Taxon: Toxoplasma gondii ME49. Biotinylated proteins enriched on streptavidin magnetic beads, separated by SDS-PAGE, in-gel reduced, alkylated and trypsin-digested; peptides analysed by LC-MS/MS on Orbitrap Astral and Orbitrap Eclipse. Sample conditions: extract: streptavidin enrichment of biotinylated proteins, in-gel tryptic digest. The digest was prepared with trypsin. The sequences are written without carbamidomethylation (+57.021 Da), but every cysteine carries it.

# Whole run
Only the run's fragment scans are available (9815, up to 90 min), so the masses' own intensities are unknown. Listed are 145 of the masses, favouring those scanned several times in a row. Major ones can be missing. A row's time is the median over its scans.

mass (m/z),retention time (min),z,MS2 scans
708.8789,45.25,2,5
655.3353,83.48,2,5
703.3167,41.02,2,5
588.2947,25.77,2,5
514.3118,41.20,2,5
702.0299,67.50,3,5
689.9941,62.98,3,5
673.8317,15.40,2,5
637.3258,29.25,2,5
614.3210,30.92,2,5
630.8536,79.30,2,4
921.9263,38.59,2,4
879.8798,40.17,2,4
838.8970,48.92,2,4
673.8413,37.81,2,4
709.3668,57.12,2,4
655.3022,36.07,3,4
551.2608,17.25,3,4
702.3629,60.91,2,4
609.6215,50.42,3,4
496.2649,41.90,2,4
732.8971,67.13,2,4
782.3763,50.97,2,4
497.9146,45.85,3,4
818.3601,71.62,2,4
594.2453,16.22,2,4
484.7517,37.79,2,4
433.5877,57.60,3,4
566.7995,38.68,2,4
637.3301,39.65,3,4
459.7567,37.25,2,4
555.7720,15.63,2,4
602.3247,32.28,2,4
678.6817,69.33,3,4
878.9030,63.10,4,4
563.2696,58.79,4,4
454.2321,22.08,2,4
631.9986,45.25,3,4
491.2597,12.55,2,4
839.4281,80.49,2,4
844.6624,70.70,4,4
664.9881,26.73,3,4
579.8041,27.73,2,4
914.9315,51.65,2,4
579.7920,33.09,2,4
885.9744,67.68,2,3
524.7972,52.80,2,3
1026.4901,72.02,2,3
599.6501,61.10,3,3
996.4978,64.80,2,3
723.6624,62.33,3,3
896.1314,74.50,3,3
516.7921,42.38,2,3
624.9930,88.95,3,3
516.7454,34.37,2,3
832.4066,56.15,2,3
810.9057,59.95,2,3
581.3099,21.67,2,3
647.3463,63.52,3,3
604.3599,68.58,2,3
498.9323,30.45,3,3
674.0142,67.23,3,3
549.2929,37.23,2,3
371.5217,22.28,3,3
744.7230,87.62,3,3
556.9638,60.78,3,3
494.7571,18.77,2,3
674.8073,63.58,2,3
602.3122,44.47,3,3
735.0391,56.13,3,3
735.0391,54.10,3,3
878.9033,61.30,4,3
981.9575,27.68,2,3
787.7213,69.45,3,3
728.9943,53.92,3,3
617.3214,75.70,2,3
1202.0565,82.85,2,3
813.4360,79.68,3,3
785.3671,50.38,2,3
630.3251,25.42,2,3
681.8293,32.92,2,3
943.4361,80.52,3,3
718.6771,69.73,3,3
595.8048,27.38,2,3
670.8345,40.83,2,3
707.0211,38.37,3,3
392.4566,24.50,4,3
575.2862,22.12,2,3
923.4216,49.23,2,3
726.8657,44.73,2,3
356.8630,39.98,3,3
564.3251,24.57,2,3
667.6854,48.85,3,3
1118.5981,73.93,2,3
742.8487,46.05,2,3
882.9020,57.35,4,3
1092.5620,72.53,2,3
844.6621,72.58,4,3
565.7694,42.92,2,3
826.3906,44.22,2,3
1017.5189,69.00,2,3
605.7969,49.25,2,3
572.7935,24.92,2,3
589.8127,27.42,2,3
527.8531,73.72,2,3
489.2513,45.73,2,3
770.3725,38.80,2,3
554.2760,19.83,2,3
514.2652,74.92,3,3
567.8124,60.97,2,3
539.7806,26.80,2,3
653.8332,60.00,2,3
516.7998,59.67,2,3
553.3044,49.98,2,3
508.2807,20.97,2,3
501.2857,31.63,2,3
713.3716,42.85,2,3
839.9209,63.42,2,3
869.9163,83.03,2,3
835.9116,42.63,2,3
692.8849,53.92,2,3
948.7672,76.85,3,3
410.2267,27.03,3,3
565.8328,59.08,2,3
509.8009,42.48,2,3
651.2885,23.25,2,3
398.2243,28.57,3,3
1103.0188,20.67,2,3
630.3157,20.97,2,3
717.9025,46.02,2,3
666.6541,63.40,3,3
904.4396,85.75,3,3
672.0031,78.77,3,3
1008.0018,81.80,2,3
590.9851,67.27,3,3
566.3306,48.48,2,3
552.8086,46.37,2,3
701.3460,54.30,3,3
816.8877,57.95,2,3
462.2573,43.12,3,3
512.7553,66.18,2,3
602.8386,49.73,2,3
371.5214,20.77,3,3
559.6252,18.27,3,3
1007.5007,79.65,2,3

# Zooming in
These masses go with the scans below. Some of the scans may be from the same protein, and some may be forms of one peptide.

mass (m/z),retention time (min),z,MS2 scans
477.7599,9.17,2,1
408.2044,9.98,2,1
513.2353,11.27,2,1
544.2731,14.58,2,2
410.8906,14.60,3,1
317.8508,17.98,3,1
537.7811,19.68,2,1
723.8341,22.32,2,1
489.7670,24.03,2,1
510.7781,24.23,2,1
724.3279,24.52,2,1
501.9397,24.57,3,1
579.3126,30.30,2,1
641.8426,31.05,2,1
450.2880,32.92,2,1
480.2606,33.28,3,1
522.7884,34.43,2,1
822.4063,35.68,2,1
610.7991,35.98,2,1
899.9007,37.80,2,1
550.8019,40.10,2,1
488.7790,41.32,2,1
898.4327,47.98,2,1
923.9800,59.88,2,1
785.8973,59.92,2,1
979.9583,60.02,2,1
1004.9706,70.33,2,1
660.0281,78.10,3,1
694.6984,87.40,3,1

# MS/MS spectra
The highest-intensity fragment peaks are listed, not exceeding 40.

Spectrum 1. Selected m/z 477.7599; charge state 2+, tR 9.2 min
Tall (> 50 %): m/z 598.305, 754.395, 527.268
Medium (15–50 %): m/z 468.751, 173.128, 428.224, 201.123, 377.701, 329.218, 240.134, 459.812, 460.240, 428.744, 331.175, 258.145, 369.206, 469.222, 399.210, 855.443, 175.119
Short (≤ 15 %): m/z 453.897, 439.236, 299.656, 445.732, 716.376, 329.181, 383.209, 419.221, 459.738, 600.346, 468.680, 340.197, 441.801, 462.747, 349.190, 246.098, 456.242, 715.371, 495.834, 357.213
Assignment: VTGVAGASHR
Match confidence: almost certain, 99%
Explained peaks:
mz,ion
175.119,y_1 +R
399.210,y_3 +SH
527.268,y_5 +GA
598.305,y_6 +A
299.656,y_6++
349.190,y_7++ +V
754.395,y_8 +G
377.701,y_8++
855.443,y_9 +T
428.224,y_9++
201.123,b_2 +VT
258.145,b_3 +G
357.213,b_4 +V
419.221,y_9-H2O++
240.134,b_3-H2O
173.128,a_2
329.218,a_4
468.751,p-H2O++
329.181,TGVA internal

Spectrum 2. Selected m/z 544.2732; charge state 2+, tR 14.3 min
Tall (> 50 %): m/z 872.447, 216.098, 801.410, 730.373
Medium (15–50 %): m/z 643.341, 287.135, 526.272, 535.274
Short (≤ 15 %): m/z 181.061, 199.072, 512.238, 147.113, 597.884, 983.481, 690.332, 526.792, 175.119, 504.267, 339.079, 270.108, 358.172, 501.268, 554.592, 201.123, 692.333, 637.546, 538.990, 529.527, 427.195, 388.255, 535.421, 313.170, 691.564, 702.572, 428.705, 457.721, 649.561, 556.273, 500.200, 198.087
Assignment: SQAASPELER
Match confidence: almost certain, 99%
Explained peaks:
mz,ion
175.119,y_1 +R
643.341,y_5
730.373,y_6 +S
801.410,y_7 +A
872.447,y_8 +A
216.098,b_2 +SQ
287.135,b_3 +A
358.172,b_4 +A
313.170,y_5-H2O++
983.481,y_9-NH3
198.087,b_2-H2O
199.072,b_2-NH3
270.108,b_3-NH3
427.195,b_5-H2O

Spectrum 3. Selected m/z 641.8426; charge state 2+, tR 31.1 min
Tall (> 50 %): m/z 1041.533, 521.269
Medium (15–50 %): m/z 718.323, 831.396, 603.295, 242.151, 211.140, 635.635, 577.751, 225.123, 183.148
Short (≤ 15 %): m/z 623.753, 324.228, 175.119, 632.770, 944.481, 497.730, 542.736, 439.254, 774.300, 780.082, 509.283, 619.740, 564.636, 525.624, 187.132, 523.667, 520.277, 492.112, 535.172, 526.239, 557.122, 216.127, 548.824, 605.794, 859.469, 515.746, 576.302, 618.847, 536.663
Assignment: LQPLIDGGGQER
Match confidence: almost certain, 99%
Explained peaks:
mz,ion
175.119,y_1 +R
831.396,y_8
944.481,y_9 +L
1041.533,y_10 +P
521.269,y_10++
242.151,b_2 +LQ
225.123,b_2-NH3
324.228,PLI internal
439.254,PLID internal

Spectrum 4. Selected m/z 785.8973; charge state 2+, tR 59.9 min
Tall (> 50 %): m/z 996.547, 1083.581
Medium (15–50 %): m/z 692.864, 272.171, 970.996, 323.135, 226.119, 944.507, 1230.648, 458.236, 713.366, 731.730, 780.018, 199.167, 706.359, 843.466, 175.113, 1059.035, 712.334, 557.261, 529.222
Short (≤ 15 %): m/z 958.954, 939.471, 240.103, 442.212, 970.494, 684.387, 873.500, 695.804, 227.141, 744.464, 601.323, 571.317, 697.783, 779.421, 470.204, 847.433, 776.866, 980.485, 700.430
Assignment: EGPGFSPSQLLGEPR
Match confidence: almost certain, 99%
Explained peaks:
mz,ion
272.171,y_2 +PR
458.236,y_4 +GE
571.317,y_5 +L
996.547,y_9
1083.581,y_10 +S
1230.648,y_11 +F
692.864,y_13++ +PG
323.135,b_4-H2O
470.204,b_5-H2O

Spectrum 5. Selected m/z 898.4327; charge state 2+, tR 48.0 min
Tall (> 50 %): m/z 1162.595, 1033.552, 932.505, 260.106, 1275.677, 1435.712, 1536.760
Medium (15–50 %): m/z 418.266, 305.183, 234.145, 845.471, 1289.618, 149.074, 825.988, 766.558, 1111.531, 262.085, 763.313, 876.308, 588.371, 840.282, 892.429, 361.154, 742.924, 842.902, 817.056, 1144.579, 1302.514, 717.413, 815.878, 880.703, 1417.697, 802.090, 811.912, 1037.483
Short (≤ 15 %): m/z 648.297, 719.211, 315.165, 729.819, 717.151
Assignment: MQTCLETSGAEAVLASK
Match confidence: almost certain, 99%
Explained peaks:
mz,ion
234.145,y_2 +SK
305.183,y_3 +A
418.266,y_4 +L
588.371,y_6 +AV
717.413,y_7 +E
845.471,y_9 +GA
932.505,y_10 +S
1033.552,y_11 +T
1162.595,y_12 +E
1275.677,y_13 +L
1435.712,y_14 +C
1536.760,y_15 +T
260.106,b_2 +MQ
361.154,b_3 +T
763.313,b_6 +CLE
1144.579,y_12-H2O
1417.697,y_14-H2O
262.085,TC internal

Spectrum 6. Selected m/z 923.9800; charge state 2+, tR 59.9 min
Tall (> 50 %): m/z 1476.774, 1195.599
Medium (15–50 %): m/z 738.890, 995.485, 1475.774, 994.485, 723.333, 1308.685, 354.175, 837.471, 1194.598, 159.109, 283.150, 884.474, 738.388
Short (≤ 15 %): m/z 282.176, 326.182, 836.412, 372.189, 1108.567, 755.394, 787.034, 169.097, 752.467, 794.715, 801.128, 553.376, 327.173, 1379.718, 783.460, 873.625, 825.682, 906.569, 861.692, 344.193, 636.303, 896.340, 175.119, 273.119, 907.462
Assignment: SVGGAPALSLASLSSEASSR
Match confidence: highly likely, 90%
Explained peaks:
mz,ion
175.119,y_1 +R
636.303,y_6
723.333,y_7 +S
836.412,y_8 +L
994.485,y_10 +AS
1194.598,y_12 +SL
1475.774,y_15 +PAL
738.388,y_15++
372.189,b_5
169.097,b_2-H2O
354.175,b_5-H2O
344.193,a_5

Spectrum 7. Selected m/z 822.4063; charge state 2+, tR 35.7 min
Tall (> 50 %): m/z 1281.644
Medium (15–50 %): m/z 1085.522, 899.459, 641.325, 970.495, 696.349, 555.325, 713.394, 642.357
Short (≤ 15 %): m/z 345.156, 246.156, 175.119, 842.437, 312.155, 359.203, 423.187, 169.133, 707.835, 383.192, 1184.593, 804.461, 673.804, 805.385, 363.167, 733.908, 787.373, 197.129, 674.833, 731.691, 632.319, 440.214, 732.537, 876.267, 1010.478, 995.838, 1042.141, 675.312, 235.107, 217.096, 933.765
Assignment: FSQPVDAGEASPVSPR
Match confidence: almost certain, 99%
Explained peaks:
mz,ion
175.119,y_1 +R
359.203,y_3 +SP
555.325,y_5 +PV
642.357,y_6 +S
713.394,y_7 +A
842.437,y_8 +E
899.459,y_9 +G
970.495,y_10 +A
1085.522,y_11 +D
1184.593,y_12 +V
1281.644,y_13 +P
641.325,y_13++
235.107,b_2 +FS
363.167,b_3 +Q
632.319,y_13-H2O++
696.349,y_14-H2O++
217.096,b_2-H2O
345.156,b_3-H2O
169.133,PV-CO internal
197.129,PV internal
312.155,PVD internal
383.192,PVDA internal
440.214,QPVD internal

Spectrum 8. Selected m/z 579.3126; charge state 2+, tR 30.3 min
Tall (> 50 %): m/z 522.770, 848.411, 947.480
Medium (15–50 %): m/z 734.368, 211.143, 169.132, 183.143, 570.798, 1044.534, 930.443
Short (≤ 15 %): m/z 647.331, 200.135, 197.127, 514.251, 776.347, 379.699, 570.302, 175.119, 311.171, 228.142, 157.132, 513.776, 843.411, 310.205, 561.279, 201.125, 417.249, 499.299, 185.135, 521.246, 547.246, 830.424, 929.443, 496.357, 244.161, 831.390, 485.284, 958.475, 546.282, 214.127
Assignment: LPVNSTELER
Match confidence: almost certain, 99%
Explained peaks:
mz,ion
175.119,y_1 +R
417.249,y_3 +LE
647.331,y_5 +TE
734.368,y_6 +S
848.411,y_7 +N
947.480,y_8 +V
1044.534,y_9 +P
522.770,y_9++
211.143,b_2 +LP
831.390,y_7-NH3
570.302,p-H2O++
570.798,p-NH3++
169.132,PV-CO internal
197.127,PV internal
311.171,PVN internal

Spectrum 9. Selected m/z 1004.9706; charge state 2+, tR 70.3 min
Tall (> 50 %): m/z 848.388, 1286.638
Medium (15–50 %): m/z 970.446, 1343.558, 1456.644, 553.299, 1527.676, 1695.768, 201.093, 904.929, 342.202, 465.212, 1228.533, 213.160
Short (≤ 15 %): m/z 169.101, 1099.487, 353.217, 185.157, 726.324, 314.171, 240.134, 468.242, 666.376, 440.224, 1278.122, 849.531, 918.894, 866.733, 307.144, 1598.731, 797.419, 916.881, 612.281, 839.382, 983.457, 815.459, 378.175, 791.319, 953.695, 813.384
Assignment: AELPAALDEEPNFFSACK
Match confidence: almost certain, 98%
Explained peaks:
mz,ion
307.144,y_2 +CK
465.212,y_4 +SA
612.281,y_5 +F
970.446,y_8 +PNF
1099.487,y_9 +E
1228.533,y_10 +E
1343.558,y_11 +D
1456.644,y_12 +L
1527.676,y_13 +A
1695.768,y_15 +PA
848.388,y_15++
904.929,y_16++ +L
314.171,b_3 +AEL
553.299,b_6 +PAA
666.376,b_7 +L
839.382,y_15-H2O++
240.134,PAA internal
353.217,LPAA internal
468.242,PAALD internal

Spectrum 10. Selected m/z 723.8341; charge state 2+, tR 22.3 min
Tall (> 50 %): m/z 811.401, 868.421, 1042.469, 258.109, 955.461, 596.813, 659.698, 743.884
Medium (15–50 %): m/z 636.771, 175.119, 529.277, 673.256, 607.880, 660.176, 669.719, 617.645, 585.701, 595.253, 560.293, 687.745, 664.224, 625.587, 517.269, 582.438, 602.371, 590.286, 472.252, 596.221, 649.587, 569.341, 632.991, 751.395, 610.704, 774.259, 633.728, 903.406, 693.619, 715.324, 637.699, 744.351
Assignment: AADFSSGPANGPEAR
Match confidence: almost certain, 99%
Explained peaks:
mz,ion
175.119,y_1 +R
472.252,y_4 +PEA
529.277,y_5 +G
811.401,y_8 +PAN
868.421,y_9 +G
955.461,y_10 +S
258.109,b_3 +AAD
715.324,p-NH3++

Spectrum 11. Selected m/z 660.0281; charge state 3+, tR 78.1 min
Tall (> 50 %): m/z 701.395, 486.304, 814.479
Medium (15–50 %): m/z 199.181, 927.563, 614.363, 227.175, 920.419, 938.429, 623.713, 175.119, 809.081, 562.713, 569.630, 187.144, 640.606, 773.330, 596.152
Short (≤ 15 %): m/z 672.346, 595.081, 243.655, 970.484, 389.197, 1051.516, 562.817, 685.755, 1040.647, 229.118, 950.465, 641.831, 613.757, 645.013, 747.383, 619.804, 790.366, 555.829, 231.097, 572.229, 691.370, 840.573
Assignment: LLETYASCLLLSQPLTR
Match confidence: almost certain, 99%
Explained peaks:
mz,ion
175.119,y_1 +R
486.304,y_4 +PLT
243.655,y_4++
614.363,y_5 +Q
701.395,y_6 +S
814.479,y_7 +L
927.563,y_8 +L
1040.647,y_9 +L
227.175,b_2 +LL
691.370,b_6
938.429,b_8 +SC
1051.516,b_9 +L
920.419,b_8-H2O
199.181,a_2
231.097,ET internal

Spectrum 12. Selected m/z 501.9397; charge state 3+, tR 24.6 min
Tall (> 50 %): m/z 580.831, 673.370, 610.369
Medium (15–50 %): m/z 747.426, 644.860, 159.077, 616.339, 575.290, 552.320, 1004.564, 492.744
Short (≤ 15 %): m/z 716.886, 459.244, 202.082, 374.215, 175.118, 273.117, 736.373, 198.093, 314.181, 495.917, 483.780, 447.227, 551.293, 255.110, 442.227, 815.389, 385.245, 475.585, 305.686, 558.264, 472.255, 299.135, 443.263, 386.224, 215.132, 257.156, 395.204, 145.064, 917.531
Assignment: ASGGAGVSGIHPQPLR
Match confidence: almost certain, 99%
Explained peaks:
mz,ion
175.118,y_1 +R
257.156,y_4++ +QPL
610.369,y_5 +P
305.686,y_5++
747.426,y_6 +H
374.215,y_6++
917.531,y_8 +GI
1004.564,y_9 +S
552.320,y_10++ +V
580.831,y_11++ +G
644.860,y_13++ +GA
673.370,y_14++ +G
716.886,y_15++ +S
159.077,b_2 +AS
273.117,b_4 +GG
255.110,b_4-H2O
202.082,SGG internal
395.204,SGIH internal

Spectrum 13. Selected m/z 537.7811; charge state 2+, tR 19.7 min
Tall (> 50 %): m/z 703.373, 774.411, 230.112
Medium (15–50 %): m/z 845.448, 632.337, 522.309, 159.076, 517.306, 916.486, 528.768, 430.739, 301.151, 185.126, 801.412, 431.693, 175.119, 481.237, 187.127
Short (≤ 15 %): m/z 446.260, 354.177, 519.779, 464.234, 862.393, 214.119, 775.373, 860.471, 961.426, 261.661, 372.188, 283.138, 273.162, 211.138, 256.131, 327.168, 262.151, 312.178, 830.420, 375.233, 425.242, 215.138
Assignment: SAAAAADAAISR
Match confidence: almost certain, 99%
Explained peaks:
mz,ion
175.119,y_1 +R
262.151,y_2 +S
375.233,y_3 +I
517.306,y_5 +AA
632.337,y_6 +D
703.373,y_7 +A
774.411,y_8 +A
845.448,y_9 +A
916.486,y_10 +A
159.076,b_2 +SA
230.112,b_3 +A
301.151,b_4 +A
372.188,b_5 +A
283.138,b_4-H2O
354.177,b_5-H2O
214.119,AAA internal

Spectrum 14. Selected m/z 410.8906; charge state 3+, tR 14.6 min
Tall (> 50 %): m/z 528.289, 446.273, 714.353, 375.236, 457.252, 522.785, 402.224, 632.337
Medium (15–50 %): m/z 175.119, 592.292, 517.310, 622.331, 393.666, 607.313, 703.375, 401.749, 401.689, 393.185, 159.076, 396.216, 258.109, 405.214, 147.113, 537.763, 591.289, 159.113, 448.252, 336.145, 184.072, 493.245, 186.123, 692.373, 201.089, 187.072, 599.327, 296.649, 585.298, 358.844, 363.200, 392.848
Against scan 13, this peptide measures about 156.10 Da heavier. Recurring here: that scan's y_1, y_3, y_5, y_6 and y_7. Shifted by that mass: scan 13's b_4 to 457.252 (b_5 here), b_5 to 528.289 (b_6 here).
Assignment: RSAAAAADAAISR
Match confidence: almost certain, 99%
Explained peaks:
mz,ion
175.119,y_1 +R
375.236,y_3 +IS
446.273,y_4 +A
517.310,y_5 +A
632.337,y_6 +D
703.375,y_7 +A
457.252,b_5
528.289,b_6 +A
599.327,b_7 +A
714.353,b_8 +D
405.214,p-NH3+++
159.076,SA internal
187.072,AD internal
258.109,AAD internal

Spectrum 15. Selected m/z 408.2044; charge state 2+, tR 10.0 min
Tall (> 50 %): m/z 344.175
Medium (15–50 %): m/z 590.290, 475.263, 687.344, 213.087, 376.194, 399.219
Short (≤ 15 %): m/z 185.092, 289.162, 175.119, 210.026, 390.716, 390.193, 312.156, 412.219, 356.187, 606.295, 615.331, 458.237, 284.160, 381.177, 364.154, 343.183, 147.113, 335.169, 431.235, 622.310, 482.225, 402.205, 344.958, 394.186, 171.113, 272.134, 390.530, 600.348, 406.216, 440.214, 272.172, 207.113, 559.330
Assignment: GAPDVSGGR
Match confidence: almost certain, 99%
Explained peaks:
mz,ion
175.119,y_1 +R
289.162,y_3 +GG
376.194,y_4 +S
475.263,y_5 +V
590.290,y_6 +D
687.344,y_7 +P
344.175,y_7++
440.214,b_5
272.134,y_3-NH3
458.237,y_5-NH3
335.169,y_7-H2O++
412.219,a_5
185.092,PD-CO internal
213.087,PD internal
312.156,PDV internal

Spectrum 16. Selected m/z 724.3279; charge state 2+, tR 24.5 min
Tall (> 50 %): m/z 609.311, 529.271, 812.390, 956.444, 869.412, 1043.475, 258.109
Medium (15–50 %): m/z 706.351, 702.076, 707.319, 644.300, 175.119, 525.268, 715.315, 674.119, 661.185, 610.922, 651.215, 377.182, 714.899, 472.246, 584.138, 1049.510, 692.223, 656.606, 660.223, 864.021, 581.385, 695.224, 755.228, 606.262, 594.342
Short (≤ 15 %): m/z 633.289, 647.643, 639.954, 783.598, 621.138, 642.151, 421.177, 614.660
Compared with scan 10, this peptide measures about 0.99 Da heavier. Recurring here: scan 10's b_3, y_1 and y_5. Moved by the same mass: scan 10's y_8 to 812.390, y_9 to 869.412, y_10 to 956.444.
Assignment: AADFSSGPAN(deam)GPEAR
Match confidence: almost certain, 99%
Explained peaks:
mz,ion
175.119,y_1 +R
529.271,y_5
644.300,y_6 +N(deam)
812.390,y_8 +PA
869.412,y_9 +G
956.444,y_10 +S
1043.475,y_11 +S
258.109,b_3 +AAD
715.315,p-H2O++

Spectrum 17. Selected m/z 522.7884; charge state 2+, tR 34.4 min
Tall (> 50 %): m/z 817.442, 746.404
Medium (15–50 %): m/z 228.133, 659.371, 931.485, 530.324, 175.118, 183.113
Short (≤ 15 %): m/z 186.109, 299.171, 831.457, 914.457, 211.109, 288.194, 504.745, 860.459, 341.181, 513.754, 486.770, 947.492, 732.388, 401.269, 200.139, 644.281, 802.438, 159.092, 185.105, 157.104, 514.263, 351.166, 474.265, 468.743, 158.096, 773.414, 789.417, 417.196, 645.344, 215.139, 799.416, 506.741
Assignment: LNASEELLR
Match confidence: almost certain, 99%
Explained peaks:
mz,ion
175.118,y_1 +R
530.324,y_4 +ELL
659.371,y_5 +E
746.404,y_6 +S
817.442,y_7 +A
931.485,y_8 +N
228.133,b_2 +LN
299.171,b_3 +A
644.281,b_6 +SEE
914.457,y_8-NH3
211.109,b_2-NH3
200.139,a_2

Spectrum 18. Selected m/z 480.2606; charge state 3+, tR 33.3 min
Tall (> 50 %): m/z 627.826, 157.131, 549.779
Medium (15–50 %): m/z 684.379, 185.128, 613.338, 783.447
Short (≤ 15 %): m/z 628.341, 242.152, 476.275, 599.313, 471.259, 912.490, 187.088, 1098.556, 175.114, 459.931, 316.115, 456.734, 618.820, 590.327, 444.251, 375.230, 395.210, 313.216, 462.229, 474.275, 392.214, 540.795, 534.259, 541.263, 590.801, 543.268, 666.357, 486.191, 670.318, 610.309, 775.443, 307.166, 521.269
Assignment: ALGVGEEVAHTSLR
Match confidence: almost certain, 99%
Explained peaks:
mz,ion
375.230,y_3 +SLR
613.338,y_5 +HT
684.379,y_6 +A
783.447,y_7 +V
912.490,y_8 +E
521.269,y_9++ +E
1098.556,y_10 +G
549.779,y_10++
599.313,y_11++ +V
627.826,y_12++ +G
185.128,b_2 +AL
242.152,b_3 +G
541.263,y_10-NH3++
590.801,y_11-NH3++
618.820,y_12-H2O++
157.131,a_2
316.115,GEE internal

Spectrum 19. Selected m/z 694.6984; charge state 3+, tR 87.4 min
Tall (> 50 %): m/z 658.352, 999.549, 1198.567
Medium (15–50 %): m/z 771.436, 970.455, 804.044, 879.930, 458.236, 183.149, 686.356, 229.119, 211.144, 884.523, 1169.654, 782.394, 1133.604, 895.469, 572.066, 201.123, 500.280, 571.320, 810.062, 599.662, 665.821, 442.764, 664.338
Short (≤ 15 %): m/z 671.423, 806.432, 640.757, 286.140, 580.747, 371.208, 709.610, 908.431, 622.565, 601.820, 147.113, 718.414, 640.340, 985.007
Assignment: LPIDVDEMGIDLLSLSSHK
Match confidence: almost certain, 99%
Explained peaks:
mz,ion
147.113,y_1 +K
371.208,y_3 +SH
458.236,y_4 +S
571.320,y_5 +L
658.352,y_6 +S
771.436,y_7 +L
884.523,y_8 +L
442.764,y_8++
999.549,y_9 +D
500.280,y_9++
1169.654,y_11 +GI
879.930,y_16++
985.007,y_18++ +PI
211.144,b_2 +LP
782.394,b_7
970.455,b_9 +MG
1198.567,b_11 +ID
640.340,y_6-H2O
183.149,a_2
201.123,LS internal
229.119,ID internal
286.140,GID internal

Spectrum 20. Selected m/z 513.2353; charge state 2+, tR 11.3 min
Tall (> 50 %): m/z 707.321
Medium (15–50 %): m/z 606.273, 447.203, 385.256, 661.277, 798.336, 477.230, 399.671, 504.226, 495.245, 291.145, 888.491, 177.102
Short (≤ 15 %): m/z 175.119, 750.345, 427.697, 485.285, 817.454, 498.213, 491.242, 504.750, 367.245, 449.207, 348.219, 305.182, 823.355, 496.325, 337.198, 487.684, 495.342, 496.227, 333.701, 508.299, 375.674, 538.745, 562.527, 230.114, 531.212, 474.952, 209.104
Assignment: GAVHYYCR
Match confidence: almost certain, 99%
Explained peaks:
mz,ion
175.119,y_1 +R
498.213,y_3 +YC
661.277,y_4 +Y
798.336,y_5 +H
399.671,y_5++
449.207,y_6++ +V
504.226,p-H2O++

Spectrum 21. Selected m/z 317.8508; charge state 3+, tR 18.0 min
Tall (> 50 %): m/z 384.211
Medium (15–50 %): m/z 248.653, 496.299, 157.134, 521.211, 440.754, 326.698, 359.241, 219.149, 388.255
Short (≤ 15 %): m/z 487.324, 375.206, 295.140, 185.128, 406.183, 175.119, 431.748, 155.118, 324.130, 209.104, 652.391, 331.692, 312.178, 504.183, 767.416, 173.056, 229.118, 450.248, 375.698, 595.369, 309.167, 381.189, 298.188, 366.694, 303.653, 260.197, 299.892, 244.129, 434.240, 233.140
Assignment: ALDGVHAIR
Match confidence: almost certain, 99%
Explained peaks:
mz,ion
175.119,y_1 +R
359.241,y_3 +AI
496.299,y_4 +H
248.653,y_4++
595.369,y_5 +V
298.188,y_5++
652.391,y_6 +G
326.698,y_6++
767.416,y_7 +D
384.211,y_7++
440.754,y_8++ +L
185.128,b_2 +AL
375.206,y_7-H2O++
375.698,y_7-NH3++
431.748,y_8-H2O++
157.134,a_2
312.178,p-NH3+++
173.056,DG internal
209.104,HA internal
229.118,LD internal

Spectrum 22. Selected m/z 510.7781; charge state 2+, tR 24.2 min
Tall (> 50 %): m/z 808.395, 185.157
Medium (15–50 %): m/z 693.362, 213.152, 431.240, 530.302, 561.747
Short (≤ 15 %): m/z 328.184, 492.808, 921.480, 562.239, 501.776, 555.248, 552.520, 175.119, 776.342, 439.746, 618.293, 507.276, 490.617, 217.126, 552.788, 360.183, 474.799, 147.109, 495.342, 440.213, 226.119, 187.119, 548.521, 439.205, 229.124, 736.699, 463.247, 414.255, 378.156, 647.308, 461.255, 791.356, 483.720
Assignment: VIDYVAANR
Match confidence: almost certain, 99%
Explained peaks:
mz,ion
175.119,y_1 +R
431.240,y_4 +AAN
530.302,y_5 +V
693.362,y_6 +Y
808.395,y_7 +D
921.480,y_8 +I
328.184,b_3 +VID
791.356,y_7-NH3
501.776,p-H2O++

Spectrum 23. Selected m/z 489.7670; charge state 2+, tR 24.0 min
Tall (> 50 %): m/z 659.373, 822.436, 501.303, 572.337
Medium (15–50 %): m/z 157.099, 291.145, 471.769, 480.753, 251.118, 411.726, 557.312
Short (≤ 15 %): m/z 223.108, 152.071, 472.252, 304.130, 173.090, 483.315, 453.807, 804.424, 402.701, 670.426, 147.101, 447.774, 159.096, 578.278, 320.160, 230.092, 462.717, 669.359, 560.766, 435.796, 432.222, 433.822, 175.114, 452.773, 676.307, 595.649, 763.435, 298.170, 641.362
Assignment: GVYSAPLSGK
Match confidence: highly likely, 90%
Explained peaks:
mz,ion
501.303,y_5
572.337,y_6 +A
659.373,y_7 +S
822.436,y_8 +Y
411.726,y_8++
157.099,b_2 +GV
320.160,b_3 +Y
641.362,y_7-H2O
804.424,y_8-H2O

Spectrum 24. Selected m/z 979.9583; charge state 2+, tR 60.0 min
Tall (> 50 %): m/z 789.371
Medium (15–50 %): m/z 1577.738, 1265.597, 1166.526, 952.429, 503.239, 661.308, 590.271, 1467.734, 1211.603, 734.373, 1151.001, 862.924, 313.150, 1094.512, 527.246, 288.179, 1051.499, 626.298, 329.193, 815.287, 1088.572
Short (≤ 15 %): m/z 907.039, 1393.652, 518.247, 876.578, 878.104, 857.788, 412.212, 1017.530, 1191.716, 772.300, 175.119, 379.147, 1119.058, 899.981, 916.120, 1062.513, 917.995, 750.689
Assignment: FSFPSQVDVYQASPACR
Match confidence: almost certain, 99%
Explained peaks:
mz,ion
175.119,y_1 +R
503.239,y_4 +PAC
590.271,y_5 +S
661.308,y_6 +A
789.371,y_7 +Q
952.429,y_8 +Y
1051.499,y_9 +V
1166.526,y_10 +D
1265.597,y_11 +V
1393.652,y_12 +Q
1577.738,y_14 +PS
313.150,PSQ internal
527.246,PSQVD internal

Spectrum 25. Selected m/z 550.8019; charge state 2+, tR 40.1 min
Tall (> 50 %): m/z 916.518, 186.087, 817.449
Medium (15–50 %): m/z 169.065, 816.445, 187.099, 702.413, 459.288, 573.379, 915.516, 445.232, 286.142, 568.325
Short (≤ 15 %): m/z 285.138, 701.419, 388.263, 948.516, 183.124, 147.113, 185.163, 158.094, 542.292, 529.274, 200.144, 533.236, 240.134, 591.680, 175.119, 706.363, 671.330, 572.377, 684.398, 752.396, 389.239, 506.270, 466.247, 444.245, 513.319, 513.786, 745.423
Assignment: GQVDEIAGALK
Match confidence: almost certain, 99%
Explained peaks:
mz,ion
147.113,y_1 +K
459.288,y_5
572.377,y_6 +I
701.419,y_7 +E
816.445,y_8 +D
915.516,y_9 +V
186.087,b_2 +GQ
684.398,y_7-NH3
158.094,a_2
542.292,p-NH3++

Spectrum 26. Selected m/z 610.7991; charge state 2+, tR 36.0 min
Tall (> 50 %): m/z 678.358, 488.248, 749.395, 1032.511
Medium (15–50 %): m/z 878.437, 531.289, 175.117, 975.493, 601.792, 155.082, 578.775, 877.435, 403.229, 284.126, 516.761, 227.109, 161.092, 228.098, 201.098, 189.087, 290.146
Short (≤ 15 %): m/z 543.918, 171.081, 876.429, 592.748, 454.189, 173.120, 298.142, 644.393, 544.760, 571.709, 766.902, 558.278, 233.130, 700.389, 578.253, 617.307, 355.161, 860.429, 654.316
Assignment: STGPEAFQLDR
Match confidence: almost certain, 99%
Explained peaks:
mz,ion
175.117,y_1 +R
290.146,y_2 +D
403.229,y_3 +L
531.289,y_4 +Q
678.358,y_5 +F
749.395,y_6 +A
878.437,y_7 +E
975.493,y_8 +P
488.248,y_8++
1032.511,y_9 +G
516.761,y_9++
189.087,b_2 +ST
860.429,y_7-H2O
558.278,y_10-H2O++
228.098,b_3-H2O
454.189,b_5-H2O
161.092,a_2
601.792,p-H2O++
155.082,GP internal
284.126,GPE internal
298.142,PEA internal
355.161,GPEA internal

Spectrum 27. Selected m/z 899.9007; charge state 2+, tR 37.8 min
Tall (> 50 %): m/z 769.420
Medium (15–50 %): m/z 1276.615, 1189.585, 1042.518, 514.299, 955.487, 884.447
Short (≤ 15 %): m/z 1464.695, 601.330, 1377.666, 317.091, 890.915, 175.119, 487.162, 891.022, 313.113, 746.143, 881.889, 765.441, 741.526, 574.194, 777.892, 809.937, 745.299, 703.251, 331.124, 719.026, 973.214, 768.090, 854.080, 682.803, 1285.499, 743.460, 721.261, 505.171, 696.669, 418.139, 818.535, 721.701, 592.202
Assignment: SSCSTSFSADPASPIER
Match confidence: almost certain, 99%
Explained peaks:
mz,ion
175.119,y_1 +R
514.299,y_4 +PIE
601.330,y_5 +S
769.420,y_7 +PA
884.447,y_8 +D
955.487,y_9 +A
1042.518,y_10 +S
1189.585,y_11 +F
1276.615,y_12 +S
1377.666,y_13 +T
1464.695,y_14 +S
1285.499,b_13
317.091,b_3-H2O
505.171,b_5-H2O
592.202,b_6-H2O

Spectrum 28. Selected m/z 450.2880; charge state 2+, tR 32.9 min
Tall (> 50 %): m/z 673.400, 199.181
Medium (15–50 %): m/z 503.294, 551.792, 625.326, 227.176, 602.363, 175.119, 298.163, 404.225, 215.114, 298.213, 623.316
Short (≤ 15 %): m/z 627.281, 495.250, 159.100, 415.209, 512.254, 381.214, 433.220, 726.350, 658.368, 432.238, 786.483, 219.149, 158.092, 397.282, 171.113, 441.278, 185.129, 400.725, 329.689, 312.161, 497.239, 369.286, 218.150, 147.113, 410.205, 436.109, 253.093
Assignment: LLAVVSAAR
Match confidence: almost certain, 99%
Explained peaks:
mz,ion
175.119,y_1 +R
404.225,y_4 +SAA
503.294,y_5 +V
602.363,y_6 +V
673.400,y_7 +A
786.483,y_8 +L
227.176,b_2 +LL
298.213,b_3 +A
397.282,b_4 +V
158.092,y_1-NH3
199.181,a_2
369.286,a_4
441.278,p-H2O++
171.113,AV internal
185.129,LA internal

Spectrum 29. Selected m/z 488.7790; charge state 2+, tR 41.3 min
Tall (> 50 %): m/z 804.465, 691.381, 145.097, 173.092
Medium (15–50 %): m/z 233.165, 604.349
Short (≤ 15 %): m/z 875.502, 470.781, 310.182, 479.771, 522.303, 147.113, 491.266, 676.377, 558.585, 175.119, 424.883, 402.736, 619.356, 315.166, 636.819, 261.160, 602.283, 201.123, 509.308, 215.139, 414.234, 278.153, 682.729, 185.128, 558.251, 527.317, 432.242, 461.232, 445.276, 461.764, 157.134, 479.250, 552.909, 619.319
Assignment: TALSLNVMK
Match confidence: almost certain, 99%
Explained peaks:
mz,ion
147.113,y_1 +K
278.153,y_2 +M
491.266,y_4 +NV
604.349,y_5 +L
691.381,y_6 +S
804.465,y_7 +L
402.736,y_7++
875.502,y_8 +A
173.092,b_2 +TA
145.097,a_2
479.771,p-H2O++
157.134,AL-CO internal
185.128,AL internal
201.123,LS internal
315.166,SLN internal
414.234,SLNV internal

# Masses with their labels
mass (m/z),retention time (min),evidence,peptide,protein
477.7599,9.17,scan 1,VTGVAGASHR,RNA recognition motif-containing protein (A0A125YP27)
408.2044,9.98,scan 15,GAPDVSGGR,Uncharacterized protein (S8FB73)
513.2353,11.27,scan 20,GAVHYYCR,cysteine desulfurase (A0A125YX27)
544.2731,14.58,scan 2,SQAASPELER,RNA recognition motif-containing protein (A0A125YP27)
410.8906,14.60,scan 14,RSAAAAADAAISR,Uncharacterized protein (S8EY94)
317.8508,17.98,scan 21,ALDGVHAIR,RNA recognition motif-containing protein (A0A125YP27)
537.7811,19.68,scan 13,SAAAAADAAISR,Uncharacterized protein (S8EY94)
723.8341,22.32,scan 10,AADFSSGPANGPEAR,RNA recognition motif-containing protein (A0A125YP27)
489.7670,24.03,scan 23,GVYSAPLSGK,RNA recognition motif-containing protein (A0A125YP27)
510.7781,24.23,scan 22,VIDYVAANR,Uncharacterized protein (S8FB73)
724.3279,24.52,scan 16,AADFSSGPAN(deam)GPEAR,RNA recognition motif-containing protein (A0A125YP27)
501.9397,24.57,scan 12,ASGGAGVSGIHPQPLR,RNA recognition motif-containing protein (A0A125YP27)
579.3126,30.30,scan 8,LPVNSTELER,Uncharacterized protein (S8FB73)
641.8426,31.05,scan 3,LQPLIDGGGQER,cysteine desulfurase (A0A125YX27)
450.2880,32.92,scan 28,LLAVVSAAR,Tubby C-terminal domain-containing protein (S8GEJ0)
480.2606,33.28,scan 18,ALGVGEEVAHTSLR,cysteine desulfurase (A0A125YX27)
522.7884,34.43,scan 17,LNASEELLR,Uncharacterized protein (S8FB73)
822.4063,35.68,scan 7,FSQPVDAGEASPVSPR,Uncharacterized protein (S8FB73)
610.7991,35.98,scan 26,STGPEAFQLDR,RNA recognition motif-containing protein (A0A125YP27)
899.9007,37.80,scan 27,SSCSTSFSADPASPIER,Uncharacterized protein (S8FB73)
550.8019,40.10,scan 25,GQVDEIAGALK,Uncharacterized protein (S8EY94)
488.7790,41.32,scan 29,TALSLNVMK,RNA recognition motif-containing protein (A0A125YP27)
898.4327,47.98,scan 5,MQTCLETSGAEAVLASK,Uncharacterized protein (S8EY94)
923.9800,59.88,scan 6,SVGGAPALSLASLSSEASSR,Uncharacterized protein (S8FB73)
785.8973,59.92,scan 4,EGPGFSPSQLLGEPR,Uncharacterized protein (S8FB73)
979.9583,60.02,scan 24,FSFPSQVDVYQASPACR,Uncharacterized protein (S8FB73)
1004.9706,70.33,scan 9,AELPAALDEEPNFFSACK,Uncharacterized protein (S8FB73)
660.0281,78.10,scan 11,LLETYASCLLLSQPLTR,Tubby C-terminal domain-containing protein (S8GEJ0)
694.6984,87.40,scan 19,LPIDVDEMGIDLLSLSSHK,cysteine desulfurase (A0A125YX27)

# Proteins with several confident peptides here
- Scans 1, 2, 10, 12, 16, 21, 23, 26 and 29: 8 peptides of RNA recognition motif-containing protein (TGME49_320100, A0A125YP27). These scans cover residues 108-117, 236-244, 576-585, 665-699, 891-900 and 1037-1052 of its 1216 residues.
- Scans 3, 18, 19 and 20: 4 peptides of cysteine desulfurase (TGME49_211090, A0A125YX27). These scans cover residues 272-279, 403-421, 442-453 and 558-571 of its 632 residues.
- Scans 4, 6, 7, 8, 9, 15, 17, 22, 24 and 27: 10 peptides of Uncharacterized protein (TGME49_222240, S8FB73). These scans cover residues 39-75, 140-154, 173-181, 426-443, 467-483, 520-529, 537-552, 952-960 and 1007-1015 of its 1023 residues.
- Scans 5, 13, 14 and 25: 4 peptides of Uncharacterized protein (TGME49_270050, S8EY94). These scans cover residues 36-48, 114-130 and 212-222 of its 463 residues.
- Scans 11 and 28: 2 peptides of Tubby C-terminal domain-containing protein (TGME49_202190, S8GEJ0). These scans cover residues 334-350 and 670-678 of its 1024 residues.